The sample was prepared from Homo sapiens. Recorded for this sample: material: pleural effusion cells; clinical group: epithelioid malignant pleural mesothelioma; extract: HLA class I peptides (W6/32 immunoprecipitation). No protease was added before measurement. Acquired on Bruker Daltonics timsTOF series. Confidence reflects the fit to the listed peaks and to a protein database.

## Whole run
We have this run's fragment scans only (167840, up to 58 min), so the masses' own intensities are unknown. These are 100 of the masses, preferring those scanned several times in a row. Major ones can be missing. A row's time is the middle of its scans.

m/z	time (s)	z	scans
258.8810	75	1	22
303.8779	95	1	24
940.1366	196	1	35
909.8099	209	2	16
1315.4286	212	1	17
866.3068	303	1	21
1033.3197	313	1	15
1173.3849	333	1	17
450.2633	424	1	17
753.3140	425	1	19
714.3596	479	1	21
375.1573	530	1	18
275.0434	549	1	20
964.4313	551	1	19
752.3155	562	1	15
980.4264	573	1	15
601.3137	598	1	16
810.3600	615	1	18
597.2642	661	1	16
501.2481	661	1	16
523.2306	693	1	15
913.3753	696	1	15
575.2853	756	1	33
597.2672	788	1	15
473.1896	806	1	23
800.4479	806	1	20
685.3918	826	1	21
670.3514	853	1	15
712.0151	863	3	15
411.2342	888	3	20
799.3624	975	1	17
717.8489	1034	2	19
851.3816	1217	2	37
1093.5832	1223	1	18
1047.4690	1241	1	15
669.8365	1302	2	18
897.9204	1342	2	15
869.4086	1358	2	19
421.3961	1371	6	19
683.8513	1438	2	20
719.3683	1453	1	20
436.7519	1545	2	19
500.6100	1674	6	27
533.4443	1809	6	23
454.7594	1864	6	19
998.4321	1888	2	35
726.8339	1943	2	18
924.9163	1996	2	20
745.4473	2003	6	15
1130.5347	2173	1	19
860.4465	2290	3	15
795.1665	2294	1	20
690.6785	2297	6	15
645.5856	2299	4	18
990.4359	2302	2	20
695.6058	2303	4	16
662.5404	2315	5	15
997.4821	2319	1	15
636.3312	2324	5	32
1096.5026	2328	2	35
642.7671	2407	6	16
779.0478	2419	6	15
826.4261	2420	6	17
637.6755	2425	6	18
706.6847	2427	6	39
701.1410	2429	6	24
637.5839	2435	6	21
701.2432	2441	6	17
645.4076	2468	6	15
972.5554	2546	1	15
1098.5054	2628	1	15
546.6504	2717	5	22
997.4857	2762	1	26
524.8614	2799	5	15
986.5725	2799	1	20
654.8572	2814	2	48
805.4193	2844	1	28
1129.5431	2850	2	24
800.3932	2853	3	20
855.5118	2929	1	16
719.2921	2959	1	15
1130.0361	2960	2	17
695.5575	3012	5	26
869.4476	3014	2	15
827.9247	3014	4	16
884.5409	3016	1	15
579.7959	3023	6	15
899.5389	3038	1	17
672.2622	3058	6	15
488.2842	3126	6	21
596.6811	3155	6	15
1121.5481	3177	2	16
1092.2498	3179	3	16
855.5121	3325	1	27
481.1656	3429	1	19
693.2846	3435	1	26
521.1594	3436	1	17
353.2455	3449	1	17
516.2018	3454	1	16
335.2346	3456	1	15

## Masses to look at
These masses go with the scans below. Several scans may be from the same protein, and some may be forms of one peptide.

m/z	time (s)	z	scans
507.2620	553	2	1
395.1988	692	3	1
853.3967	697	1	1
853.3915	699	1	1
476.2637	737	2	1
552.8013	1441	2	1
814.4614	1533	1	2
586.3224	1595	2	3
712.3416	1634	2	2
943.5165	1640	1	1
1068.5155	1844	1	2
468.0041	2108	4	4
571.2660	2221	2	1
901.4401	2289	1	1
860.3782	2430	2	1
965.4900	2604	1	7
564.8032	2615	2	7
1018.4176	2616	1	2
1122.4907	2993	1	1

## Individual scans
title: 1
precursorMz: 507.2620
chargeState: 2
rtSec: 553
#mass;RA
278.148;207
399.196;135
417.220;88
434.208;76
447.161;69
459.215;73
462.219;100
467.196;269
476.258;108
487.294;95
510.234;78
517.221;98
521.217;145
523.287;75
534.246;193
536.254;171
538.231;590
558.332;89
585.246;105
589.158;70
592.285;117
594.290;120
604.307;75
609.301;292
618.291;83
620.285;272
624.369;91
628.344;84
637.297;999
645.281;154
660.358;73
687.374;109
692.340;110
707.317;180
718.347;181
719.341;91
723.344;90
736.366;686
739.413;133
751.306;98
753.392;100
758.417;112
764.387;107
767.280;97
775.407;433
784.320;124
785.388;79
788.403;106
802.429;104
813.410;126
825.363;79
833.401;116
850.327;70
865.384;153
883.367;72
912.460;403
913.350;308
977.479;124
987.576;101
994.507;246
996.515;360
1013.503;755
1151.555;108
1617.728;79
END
Rank 1: THNNAVVKM - confident, 99%
Assigned peaks: 278.15 y2, 399.20 int(NNAV), 467.20 b4, 510.23 a5, 538.23 b5, 609.30 a6, 637.30 b6, 718.35 b7-H2O, 719.34 b7-NH3, 736.37 b7, 775.41 y7, 912.46 y8, 1013.50 parent
Probably mixed in: QEAEAAQRL (2+), giving 487.29 y4, 558.33 y5, 687.37 y6, 758.42 y7

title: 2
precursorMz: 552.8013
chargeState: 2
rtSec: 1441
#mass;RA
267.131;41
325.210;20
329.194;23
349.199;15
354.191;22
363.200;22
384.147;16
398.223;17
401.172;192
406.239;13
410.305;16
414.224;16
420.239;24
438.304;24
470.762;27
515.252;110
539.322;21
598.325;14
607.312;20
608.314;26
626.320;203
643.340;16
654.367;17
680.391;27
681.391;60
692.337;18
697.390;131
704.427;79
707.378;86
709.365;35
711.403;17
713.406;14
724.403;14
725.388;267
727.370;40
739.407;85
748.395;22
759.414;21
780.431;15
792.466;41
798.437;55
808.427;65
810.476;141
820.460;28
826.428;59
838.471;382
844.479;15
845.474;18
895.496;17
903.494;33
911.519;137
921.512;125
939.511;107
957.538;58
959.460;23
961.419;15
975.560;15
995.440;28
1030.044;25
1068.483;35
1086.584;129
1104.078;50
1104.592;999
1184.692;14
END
Rank 1: ERDPKVLTF - confident, 99%
Assigned peaks: 267.13 y2, 354.19 b6-H2O++, 363.20 b6++, 384.15 b3-NH3, 401.17 b3, 438.30 int(PKVL), 598.33 a5, 608.31 b5-H2O, 626.32 b5, 697.39 a6, 704.43 y6, 707.38 b6-H2O, 725.39 b6, 810.48 a7, 820.46 b7-H2O, 838.47 b7, 911.52 a8, 921.51 b8-H2O, 939.51 b8, 957.54 y8-H2O, 975.56 y8, 1104.59 parent

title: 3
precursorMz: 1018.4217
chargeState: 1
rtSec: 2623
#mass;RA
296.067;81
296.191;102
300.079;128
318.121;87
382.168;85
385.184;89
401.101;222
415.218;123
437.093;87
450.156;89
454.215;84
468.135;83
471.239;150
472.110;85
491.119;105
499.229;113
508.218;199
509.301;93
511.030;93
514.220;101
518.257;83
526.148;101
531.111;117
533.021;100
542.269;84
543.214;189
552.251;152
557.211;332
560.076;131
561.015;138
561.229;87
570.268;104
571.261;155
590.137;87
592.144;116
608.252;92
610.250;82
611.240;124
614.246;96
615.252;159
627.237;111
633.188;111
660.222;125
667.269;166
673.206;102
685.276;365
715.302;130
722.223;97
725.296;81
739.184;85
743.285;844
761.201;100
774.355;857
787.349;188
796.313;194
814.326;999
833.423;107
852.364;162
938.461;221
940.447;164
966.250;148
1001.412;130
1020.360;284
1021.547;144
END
Rank 1: DEPGSAWAW - confident, 99%
Assigned peaks: 499.23 int(PGSAW), 557.21 b6, 570.27 int(PGSAWA), 715.30 a7, 725.30 b7-H2O, 743.29 b7, 774.36 y7, 796.31 b8-H2O, 814.33 b8, 1001.41 parent-NH3

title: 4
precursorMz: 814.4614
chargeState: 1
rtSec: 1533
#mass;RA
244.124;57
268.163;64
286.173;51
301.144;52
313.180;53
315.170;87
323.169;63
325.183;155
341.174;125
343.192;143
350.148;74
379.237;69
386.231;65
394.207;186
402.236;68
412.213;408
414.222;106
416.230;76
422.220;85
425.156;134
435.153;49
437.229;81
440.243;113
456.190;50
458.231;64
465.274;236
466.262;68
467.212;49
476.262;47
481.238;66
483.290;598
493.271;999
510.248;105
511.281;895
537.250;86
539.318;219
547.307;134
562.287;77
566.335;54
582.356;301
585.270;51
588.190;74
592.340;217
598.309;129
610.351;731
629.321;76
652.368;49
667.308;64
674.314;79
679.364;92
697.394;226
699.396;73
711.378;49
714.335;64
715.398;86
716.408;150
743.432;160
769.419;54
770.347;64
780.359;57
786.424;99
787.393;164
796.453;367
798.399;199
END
Rank 1: APVGSVVSV - probable, 95%
Assigned peaks: 244.12 int(VGS), 268.16 b3, 286.17 y3-H2O, 325.18 b4, 341.17 int(PVGS), 343.19 int(VGSV), 394.21 b5-H2O, 412.21 b5, 440.24 int(PVGSV), 483.29 a6, 493.27 b6-H2O, 511.28 b6, 539.32 int(PVGSVV), 547.31 y6, 582.36 a7, 592.34 b7-H2O, 610.35 b7, 679.36 b8-H2O, 697.39 b8, 743.43 y8, 796.45 parent-H2O

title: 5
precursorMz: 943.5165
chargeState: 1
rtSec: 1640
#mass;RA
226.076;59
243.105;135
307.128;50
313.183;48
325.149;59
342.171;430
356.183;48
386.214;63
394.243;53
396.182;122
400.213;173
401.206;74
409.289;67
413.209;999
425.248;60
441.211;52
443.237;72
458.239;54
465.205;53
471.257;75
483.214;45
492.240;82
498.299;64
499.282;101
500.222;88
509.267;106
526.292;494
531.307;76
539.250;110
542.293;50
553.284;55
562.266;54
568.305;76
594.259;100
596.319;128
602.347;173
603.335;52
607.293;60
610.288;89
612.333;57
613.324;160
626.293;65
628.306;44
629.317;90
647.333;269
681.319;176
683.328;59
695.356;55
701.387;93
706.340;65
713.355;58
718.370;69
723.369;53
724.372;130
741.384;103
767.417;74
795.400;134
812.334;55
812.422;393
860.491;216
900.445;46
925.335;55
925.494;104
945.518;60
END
Rank 1: NQVAISQAL - confident, 99%
Assigned peaks: 243.11 b2, 313.18 y3-H2O, 342.17 b3, 396.18 b4-NH3, 400.21 y4-H2O, 401.21 y4-NH3, 413.21 b4, 498.30 a5, 509.27 b5-NH3, 526.29 b5, 531.31 y5, 602.35 y6, 613.32 b6, 723.37 b7-H2O, 741.38 b7, 795.40 b8-NH3, 812.42 b8, 925.49 parent-H2O

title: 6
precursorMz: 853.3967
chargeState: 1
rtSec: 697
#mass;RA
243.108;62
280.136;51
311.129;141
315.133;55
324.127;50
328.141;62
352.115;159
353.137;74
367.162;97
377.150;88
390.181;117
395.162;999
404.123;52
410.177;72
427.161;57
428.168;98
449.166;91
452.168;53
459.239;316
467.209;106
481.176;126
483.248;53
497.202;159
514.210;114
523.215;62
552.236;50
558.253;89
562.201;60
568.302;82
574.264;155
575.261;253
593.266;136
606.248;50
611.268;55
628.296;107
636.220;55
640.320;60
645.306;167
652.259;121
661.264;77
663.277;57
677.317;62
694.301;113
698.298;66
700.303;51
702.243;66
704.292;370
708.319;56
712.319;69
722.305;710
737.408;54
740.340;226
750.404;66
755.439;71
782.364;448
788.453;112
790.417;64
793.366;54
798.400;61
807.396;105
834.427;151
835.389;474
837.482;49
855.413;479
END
Rank 1: AHADPTEL - confident, 99%
Assigned peaks: 280.14 b3, 324.13 int(HAD), 377.15 b4-H2O, 395.16 b4, 459.24 y4, 574.26 y5, 575.26 b6-H2O, 593.27 b6, 645.31 y6, 694.30 a7, 704.29 b7-H2O, 722.31 b7, 782.36 y7, 835.39 parent-H2O

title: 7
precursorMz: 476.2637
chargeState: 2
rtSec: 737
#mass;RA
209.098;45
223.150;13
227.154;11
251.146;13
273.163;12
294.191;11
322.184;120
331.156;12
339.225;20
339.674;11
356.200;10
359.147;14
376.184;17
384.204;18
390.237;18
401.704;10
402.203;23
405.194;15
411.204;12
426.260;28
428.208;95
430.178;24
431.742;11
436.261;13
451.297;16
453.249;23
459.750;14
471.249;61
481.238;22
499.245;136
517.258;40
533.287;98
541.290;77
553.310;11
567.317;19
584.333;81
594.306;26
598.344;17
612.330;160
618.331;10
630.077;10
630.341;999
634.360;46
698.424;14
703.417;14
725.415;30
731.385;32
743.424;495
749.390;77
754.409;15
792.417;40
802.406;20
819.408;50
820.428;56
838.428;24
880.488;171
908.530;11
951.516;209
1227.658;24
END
Rank 1: AHIPKSDAL - confident, 99%
Assigned peaks: 209.10 b2, 223.15 int(HI-CO), 251.15 int(HI), 294.19 a3, 322.18 b3, 331.16 int(KSD), 401.70 b8-H2O++, 402.20 b8-NH3++, 405.19 y4, 428.21 int(PKSD), 431.74 y8-H2O++, 499.25 int(PKSDA), 533.29 y5, 612.33 y6-H2O, 630.34 y6, 634.36 b6, 725.42 y7-H2O, 731.39 b7-H2O, 743.42 y7, 749.39 b7, 802.41 b8-H2O, 820.43 b8, 880.49 y8, 951.52 parent

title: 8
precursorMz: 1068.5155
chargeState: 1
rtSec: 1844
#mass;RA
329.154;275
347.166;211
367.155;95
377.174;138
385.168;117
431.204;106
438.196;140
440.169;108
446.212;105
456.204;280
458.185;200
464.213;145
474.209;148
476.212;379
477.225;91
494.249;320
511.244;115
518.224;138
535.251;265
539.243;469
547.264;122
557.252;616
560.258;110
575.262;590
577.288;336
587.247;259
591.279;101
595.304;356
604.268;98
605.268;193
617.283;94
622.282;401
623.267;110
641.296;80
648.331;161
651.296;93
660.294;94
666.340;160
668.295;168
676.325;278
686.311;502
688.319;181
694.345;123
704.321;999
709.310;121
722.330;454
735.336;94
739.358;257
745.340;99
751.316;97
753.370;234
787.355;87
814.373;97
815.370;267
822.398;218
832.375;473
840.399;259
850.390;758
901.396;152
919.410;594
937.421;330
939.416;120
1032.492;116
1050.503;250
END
Rank 1: EVSSATFQSL - confident, 99%
Assigned peaks: 377.17 int(TFQ), 456.20 b5-H2O, 464.21 int(TFQS), 474.21 b5, 494.25 y4, 547.26 a6, 557.25 b6-H2O, 575.26 b6, 577.29 y5-H2O, 595.30 y5, 648.33 y6-H2O, 666.34 y6, 704.32 b7-H2O, 722.33 b7, 753.37 y7, 822.40 y8-H2O, 832.38 b8-H2O, 840.40 y8, 850.39 b8, 919.41 b9-H2O, 937.42 b9, 1050.50 parent-H2O

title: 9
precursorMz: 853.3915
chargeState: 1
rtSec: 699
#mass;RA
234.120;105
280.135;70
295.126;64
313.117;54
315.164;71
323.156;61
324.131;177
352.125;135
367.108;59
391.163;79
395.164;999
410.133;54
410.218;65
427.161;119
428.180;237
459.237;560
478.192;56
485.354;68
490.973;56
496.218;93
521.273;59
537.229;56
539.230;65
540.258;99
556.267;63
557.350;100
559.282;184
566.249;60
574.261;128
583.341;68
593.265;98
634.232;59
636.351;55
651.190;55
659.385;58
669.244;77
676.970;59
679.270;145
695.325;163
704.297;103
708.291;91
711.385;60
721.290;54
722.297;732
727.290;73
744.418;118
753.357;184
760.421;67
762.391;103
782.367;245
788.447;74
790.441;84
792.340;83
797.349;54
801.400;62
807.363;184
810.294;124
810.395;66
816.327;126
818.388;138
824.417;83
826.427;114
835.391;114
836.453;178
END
Same precursor as scan 6 and at about the same time. Recurring here: scan 6's b3, b4, b6, b7, y4 and y5.
Rank 1: AHADPTEL - confident, 99%
Assigned peaks: 280.14 b3, 395.16 b4, 459.24 y4, 574.26 y5, 593.27 b6, 704.30 b7-H2O, 722.30 b7, 835.39 parent-H2O

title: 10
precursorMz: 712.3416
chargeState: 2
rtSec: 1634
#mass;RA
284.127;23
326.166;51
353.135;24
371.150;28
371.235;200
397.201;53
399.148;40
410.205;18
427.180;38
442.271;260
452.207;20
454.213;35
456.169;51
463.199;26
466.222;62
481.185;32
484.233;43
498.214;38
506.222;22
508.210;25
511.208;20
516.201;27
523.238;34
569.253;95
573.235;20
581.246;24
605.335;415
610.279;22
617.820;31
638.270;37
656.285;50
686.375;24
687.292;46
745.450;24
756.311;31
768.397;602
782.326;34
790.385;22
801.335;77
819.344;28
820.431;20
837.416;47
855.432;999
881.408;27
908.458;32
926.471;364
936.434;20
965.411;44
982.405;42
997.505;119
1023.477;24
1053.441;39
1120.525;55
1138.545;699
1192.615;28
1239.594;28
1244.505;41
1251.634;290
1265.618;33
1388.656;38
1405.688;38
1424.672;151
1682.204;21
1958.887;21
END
Rank 1: none found

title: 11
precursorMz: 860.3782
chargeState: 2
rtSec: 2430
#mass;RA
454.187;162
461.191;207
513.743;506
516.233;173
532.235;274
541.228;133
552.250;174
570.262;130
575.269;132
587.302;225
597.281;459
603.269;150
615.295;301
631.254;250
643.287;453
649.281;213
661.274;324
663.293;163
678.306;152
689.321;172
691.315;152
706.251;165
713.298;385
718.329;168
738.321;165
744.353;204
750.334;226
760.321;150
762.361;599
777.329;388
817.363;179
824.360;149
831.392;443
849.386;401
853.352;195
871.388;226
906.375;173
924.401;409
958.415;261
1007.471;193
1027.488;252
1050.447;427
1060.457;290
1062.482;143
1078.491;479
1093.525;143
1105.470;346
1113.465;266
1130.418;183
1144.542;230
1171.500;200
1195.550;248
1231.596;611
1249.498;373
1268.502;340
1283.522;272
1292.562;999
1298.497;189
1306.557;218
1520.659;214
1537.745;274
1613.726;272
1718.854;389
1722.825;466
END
Rank 1: AELDSVFSSAATSSNAY - confident, 99%
Assigned peaks: 454.19 y4, 516.23 b5, 541.23 y5, 587.30 a6, 597.28 b6-H2O, 615.30 b6, 713.30 y7, 744.35 b7-H2O, 762.36 b7, 831.39 b8-H2O, 849.39 b8, 853.35 y9-H2O, 871.39 y9, 958.42 y10, 1007.47 b10, 1060.46 b11-H2O, 1078.49 b11, 1105.47 y11, 1520.66 b16-H2O

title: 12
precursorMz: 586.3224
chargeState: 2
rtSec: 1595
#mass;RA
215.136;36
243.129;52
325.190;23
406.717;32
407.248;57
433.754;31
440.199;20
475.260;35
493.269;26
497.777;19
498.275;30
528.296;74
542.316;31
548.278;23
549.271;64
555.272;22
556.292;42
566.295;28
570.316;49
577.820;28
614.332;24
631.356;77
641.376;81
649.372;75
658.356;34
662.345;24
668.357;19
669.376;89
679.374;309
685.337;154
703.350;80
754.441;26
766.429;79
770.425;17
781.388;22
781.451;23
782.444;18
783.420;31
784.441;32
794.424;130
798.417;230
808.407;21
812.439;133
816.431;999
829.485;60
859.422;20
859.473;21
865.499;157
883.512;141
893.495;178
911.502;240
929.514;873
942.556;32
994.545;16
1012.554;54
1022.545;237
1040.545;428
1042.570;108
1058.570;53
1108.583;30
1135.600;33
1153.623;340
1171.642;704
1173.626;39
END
Rank 1: ELIHRYVEL - possible, 50%; else EIIHRYVEL - possible, 50%
Assigned peaks for the leading candidate: 215.14 a2, 243.13 b2, 325.19 b5++, 406.72 b6++, 407.25 int(IHR), 475.26 b4-H2O, 493.27 b4, 548.28 int(RYVE), 556.29 int(HRYV), 570.32 int(IHRY), 631.36 b5-H2O, 649.37 b5, 662.35 y5-NH3, 679.37 y5, 784.44 a6, 794.42 b6-H2O, 798.42 y6-H2O, 812.44 b6, 816.43 y6, 883.51 a7, 893.50 b7-H2O, 911.50 b7, 929.51 y7, 1012.55 a8, 1022.55 b8-H2O, 1040.55 b8, 1171.64 parent

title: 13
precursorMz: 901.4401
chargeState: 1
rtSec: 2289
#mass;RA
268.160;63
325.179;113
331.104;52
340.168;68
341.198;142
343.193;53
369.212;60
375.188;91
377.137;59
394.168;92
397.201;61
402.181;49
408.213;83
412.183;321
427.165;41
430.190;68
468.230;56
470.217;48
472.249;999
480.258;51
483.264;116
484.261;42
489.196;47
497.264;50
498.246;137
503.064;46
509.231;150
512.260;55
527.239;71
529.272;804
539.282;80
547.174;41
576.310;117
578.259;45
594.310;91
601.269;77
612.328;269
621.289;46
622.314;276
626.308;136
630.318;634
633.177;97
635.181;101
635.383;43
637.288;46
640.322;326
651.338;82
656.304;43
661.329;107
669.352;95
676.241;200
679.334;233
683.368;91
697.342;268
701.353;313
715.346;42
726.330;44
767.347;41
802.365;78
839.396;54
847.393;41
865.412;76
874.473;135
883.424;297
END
Rank 1: EAATGPLGW - confident, 99%
Assigned peaks: 268.16 int(GPL), 325.18 int(GPLG), 369.21 int(TGPL), 430.19 b5, 472.25 y4, 509.23 b6-H2O, 527.24 b6, 529.27 y5, 612.33 a7, 622.31 b7-H2O, 630.32 y6, 640.32 b7, 669.35 a8, 679.33 b8-H2O, 697.34 b8, 701.35 y7, 883.42 parent-H2O

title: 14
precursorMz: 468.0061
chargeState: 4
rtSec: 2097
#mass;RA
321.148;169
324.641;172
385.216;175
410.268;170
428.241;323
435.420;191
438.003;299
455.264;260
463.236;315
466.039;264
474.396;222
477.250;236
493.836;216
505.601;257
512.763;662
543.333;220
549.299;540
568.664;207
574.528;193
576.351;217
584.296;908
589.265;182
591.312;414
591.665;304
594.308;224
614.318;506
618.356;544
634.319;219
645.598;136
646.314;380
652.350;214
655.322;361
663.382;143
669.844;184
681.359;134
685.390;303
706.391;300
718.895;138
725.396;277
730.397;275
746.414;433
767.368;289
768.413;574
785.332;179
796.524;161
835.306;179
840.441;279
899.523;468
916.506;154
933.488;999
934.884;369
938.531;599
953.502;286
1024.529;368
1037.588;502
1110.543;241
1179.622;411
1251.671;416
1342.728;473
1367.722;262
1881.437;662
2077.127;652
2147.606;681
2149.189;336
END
Rank 1: not identified
Some peaks fit a peptide that may have been co-isolated: YQKVVAGVANALAHKYH (4+), giving 584.30 y4, 618.36 b5, 655.32 y5, 746.41 b7, 768.41 y6, 953.50 y8, 1024.53 y9, 1251.67 y12

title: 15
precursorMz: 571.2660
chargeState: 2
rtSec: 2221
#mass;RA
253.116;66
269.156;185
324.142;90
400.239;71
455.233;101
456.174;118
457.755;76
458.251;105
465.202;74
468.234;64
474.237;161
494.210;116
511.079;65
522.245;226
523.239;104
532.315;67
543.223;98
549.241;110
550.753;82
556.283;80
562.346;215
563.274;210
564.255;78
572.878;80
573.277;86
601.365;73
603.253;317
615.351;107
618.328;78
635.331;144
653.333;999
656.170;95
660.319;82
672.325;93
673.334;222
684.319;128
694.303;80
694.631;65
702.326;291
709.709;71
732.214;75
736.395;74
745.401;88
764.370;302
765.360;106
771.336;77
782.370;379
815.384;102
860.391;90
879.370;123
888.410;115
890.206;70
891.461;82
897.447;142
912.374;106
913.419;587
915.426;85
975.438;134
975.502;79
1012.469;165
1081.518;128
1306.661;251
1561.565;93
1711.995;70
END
Rank 1: EVMEPTWHI - confident, 99%
Assigned peaks: 269.16 y2, 455.23 y3, 522.25 int(PTWH), 523.24 int(PTWH) 13C, 556.28 y4, 635.33 y5-H2O, 653.33 y5, 764.37 y6-H2O, 782.37 y6, 913.42 y7, 1012.47 y8

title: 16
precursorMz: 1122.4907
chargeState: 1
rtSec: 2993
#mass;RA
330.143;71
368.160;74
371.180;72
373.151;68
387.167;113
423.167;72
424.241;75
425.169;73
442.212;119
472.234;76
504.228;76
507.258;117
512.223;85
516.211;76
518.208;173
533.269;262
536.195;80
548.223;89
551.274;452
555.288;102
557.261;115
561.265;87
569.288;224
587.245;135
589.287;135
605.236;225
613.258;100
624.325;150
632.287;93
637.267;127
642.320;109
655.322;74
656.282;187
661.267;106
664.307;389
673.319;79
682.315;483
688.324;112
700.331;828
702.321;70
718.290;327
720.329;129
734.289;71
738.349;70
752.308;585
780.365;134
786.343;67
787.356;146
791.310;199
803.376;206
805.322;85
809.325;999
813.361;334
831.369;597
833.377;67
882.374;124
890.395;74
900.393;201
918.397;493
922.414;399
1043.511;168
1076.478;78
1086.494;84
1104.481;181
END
Rank 1: EALGPTMMSW - confident, 99%
Assigned peaks: 330.14 int(PTM), 387.17 int(GPTM), 423.17 y3, 536.20 y4-H2O, 548.22 int(PTMMS), 551.27 b6-H2O, 569.29 b6, 682.32 b7-H2O, 700.33 b7, 734.29 y6-H2O, 752.31 y6, 791.31 y7-H2O, 803.38 a8, 809.33 y7, 813.36 b8-H2O, 831.37 b8, 890.40 a9, 900.39 b9-H2O, 918.40 b9, 922.41 y8, 1104.48 parent-H2O

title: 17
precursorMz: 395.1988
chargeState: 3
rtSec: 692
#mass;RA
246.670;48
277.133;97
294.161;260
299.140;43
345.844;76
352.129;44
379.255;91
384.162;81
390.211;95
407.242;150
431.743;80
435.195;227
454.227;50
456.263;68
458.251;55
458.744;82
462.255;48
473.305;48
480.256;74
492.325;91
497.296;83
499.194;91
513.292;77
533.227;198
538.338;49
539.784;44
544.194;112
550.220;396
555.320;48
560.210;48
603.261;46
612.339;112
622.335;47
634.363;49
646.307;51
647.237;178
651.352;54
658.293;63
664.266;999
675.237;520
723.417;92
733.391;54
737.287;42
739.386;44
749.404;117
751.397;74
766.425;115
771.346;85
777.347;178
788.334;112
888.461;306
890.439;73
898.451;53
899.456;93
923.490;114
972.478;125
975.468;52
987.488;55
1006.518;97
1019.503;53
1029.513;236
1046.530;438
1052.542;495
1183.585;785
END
Rank 1: HRIINDREM - confident, 99%
Assigned peaks: 277.13 b2-NH3, 294.16 b2, 379.26 a3, 390.21 b3-NH3, 407.24 b3, 435.20 y3, 550.22 y4, 634.36 b5, 647.24 y5-NH3, 664.27 y5, 749.40 b6, 777.35 y6, 888.46 b7-NH3, 890.44 y7, 1029.51 y8-NH3, 1046.53 y8, 1183.59 parent

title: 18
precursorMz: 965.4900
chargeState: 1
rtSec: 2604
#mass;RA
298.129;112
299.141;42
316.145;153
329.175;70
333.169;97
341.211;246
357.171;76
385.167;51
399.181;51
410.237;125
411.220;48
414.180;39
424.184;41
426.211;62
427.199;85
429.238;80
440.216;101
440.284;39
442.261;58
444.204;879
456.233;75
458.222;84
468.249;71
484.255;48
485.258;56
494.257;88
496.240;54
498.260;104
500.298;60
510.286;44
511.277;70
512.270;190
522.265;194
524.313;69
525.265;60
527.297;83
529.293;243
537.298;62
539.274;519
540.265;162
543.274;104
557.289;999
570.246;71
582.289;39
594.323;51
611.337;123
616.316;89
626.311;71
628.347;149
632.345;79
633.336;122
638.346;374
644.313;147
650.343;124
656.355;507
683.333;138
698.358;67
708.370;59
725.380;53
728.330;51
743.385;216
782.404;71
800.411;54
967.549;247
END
Rank 1: DTVQLVSGF - confident, 99%
Assigned peaks: 316.15 b3, 329.18 int(TVQ), 341.21 int(VQL), 440.28 int(VQLV), 442.26 int(TVQL), 444.20 b4, 529.29 a5, 539.27 b5-H2O, 540.27 b5-NH3, 557.29 b5, 638.35 b6-H2O, 650.34 y6, 656.36 b6, 725.38 b7-H2O, 743.39 b7, 800.41 b8

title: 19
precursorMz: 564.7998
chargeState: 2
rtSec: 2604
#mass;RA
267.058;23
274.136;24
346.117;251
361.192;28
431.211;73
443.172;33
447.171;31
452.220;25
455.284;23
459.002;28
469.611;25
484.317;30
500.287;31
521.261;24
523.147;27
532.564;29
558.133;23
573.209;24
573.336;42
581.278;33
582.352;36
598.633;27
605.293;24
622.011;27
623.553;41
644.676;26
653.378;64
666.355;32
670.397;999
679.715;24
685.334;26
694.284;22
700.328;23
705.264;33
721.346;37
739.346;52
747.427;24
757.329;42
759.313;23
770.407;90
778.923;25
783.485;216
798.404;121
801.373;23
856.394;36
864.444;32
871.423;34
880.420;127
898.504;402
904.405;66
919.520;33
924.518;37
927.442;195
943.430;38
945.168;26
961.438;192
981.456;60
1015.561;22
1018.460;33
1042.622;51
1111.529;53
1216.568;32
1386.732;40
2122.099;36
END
Rank 1: TEDIPLVRW - confident, 99%
Assigned peaks: 346.12 b3, 361.19 y2, 573.34 y4, 653.38 y5-NH3, 670.40 y5, 783.49 y6, 898.50 y7, 924.52 b8

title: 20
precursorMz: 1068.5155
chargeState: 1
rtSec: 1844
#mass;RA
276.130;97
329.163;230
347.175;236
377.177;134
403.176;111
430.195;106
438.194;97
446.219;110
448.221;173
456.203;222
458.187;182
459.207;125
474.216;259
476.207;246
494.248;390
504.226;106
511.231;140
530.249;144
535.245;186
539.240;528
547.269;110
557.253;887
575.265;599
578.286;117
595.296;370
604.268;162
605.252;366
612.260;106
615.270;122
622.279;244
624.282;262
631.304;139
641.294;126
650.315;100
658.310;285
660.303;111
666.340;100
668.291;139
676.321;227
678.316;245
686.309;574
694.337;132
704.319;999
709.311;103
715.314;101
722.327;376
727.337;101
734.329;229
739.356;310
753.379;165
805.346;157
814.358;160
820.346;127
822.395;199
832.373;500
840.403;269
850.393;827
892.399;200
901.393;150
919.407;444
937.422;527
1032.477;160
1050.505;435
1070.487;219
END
The same precursor as scan 8 and at about the same time. The peaks in common include scan 8's b7, b8, b9, y4, y5, y6, y7 and y8.
Rank 1: EVSSATFQSL - confident, 99%
Assigned peaks: 276.13 int(FQ), 377.18 int(TFQ), 403.18 b4, 446.22 a5, 448.22 int(ATFQ), 456.20 b5-H2O, 474.22 b5, 494.25 y4, 547.27 a6, 557.25 b6-H2O, 575.27 b6, 578.29 y5-NH3, 595.30 y5, 666.34 y6, 694.34 a7, 704.32 b7-H2O, 722.33 b7, 753.38 y7, 822.40 y8-H2O, 832.37 b8-H2O, 840.40 y8, 850.39 b8, 919.41 b9-H2O, 937.42 b9, 1050.51 parent-H2O

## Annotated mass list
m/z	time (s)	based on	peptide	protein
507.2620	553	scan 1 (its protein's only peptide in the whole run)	THNNAVVKM	HK1 (rests on one peptide)
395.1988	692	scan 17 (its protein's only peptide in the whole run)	HRIINDREM	ARF6 (rests on one peptide)
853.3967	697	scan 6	AHADPTEL	TUBGCP2
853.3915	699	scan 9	AHADPTEL	TUBGCP2
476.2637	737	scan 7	AHIPKSDAL	NFE2L2
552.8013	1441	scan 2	ERDPKVLTF	ASTN1
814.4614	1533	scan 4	APVGSVVSV	AGFG1
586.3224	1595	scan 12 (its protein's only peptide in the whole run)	ELIHRYVEL (I or L uncertain)	AP1S1 (or a close relative) (rests on one peptide)
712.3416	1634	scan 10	unknown	-
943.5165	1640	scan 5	NQVAISQAL	ASTN1
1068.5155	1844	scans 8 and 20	EVSSATFQSL	NFE2L2
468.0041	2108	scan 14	unknown	-
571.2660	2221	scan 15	EVMEPTWHI	TUBGCP2
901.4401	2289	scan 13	EAATGPLGW	TOR3A
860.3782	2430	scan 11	AELDSVFSSAATSSNAY	AGFG1
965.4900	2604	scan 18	DTVQLVSGF	TUBGCP2
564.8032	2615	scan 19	TEDIPLVRW	ASTN1
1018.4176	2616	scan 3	DEPGSAWAW	TOR3A
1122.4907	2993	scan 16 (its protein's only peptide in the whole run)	EALGPTMMSW	MASTL (rests on one peptide)

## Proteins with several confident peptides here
- Scans 2, 5 and 19: 3 peptides of Astrotactin-1 (ASTN1, O14525). These scans cover residues 100-108, 829-837 and 910-918 of its 1302 residues.
- Scans 3 and 13: 2 peptides of Torsin-3A (TOR3A, Q9H497). These scans cover residues 34-42 and 80-88 of its 397 residues.
- Scans 4 and 11: 2 peptides of Arf-GAP domain and FG repeat-containing protein 1 (AGFG1, P52594). These scans cover residues 355-363 and 378-394 of its 562 residues.
- Scans 6, 9, 15 and 18: 3 peptides of Gamma-tubulin complex component 2 (TUBGCP2, Q9BSJ2). These scans cover residues 601-608, 700-708 and 810-818 of its 902 residues.
- Scans 7, 8 and 20: 2 peptides of Nuclear factor erythroid 2-related factor 2 (NFE2L2, Q16236). These scans cover residues 106-114 and 134-143 of its 605 residues.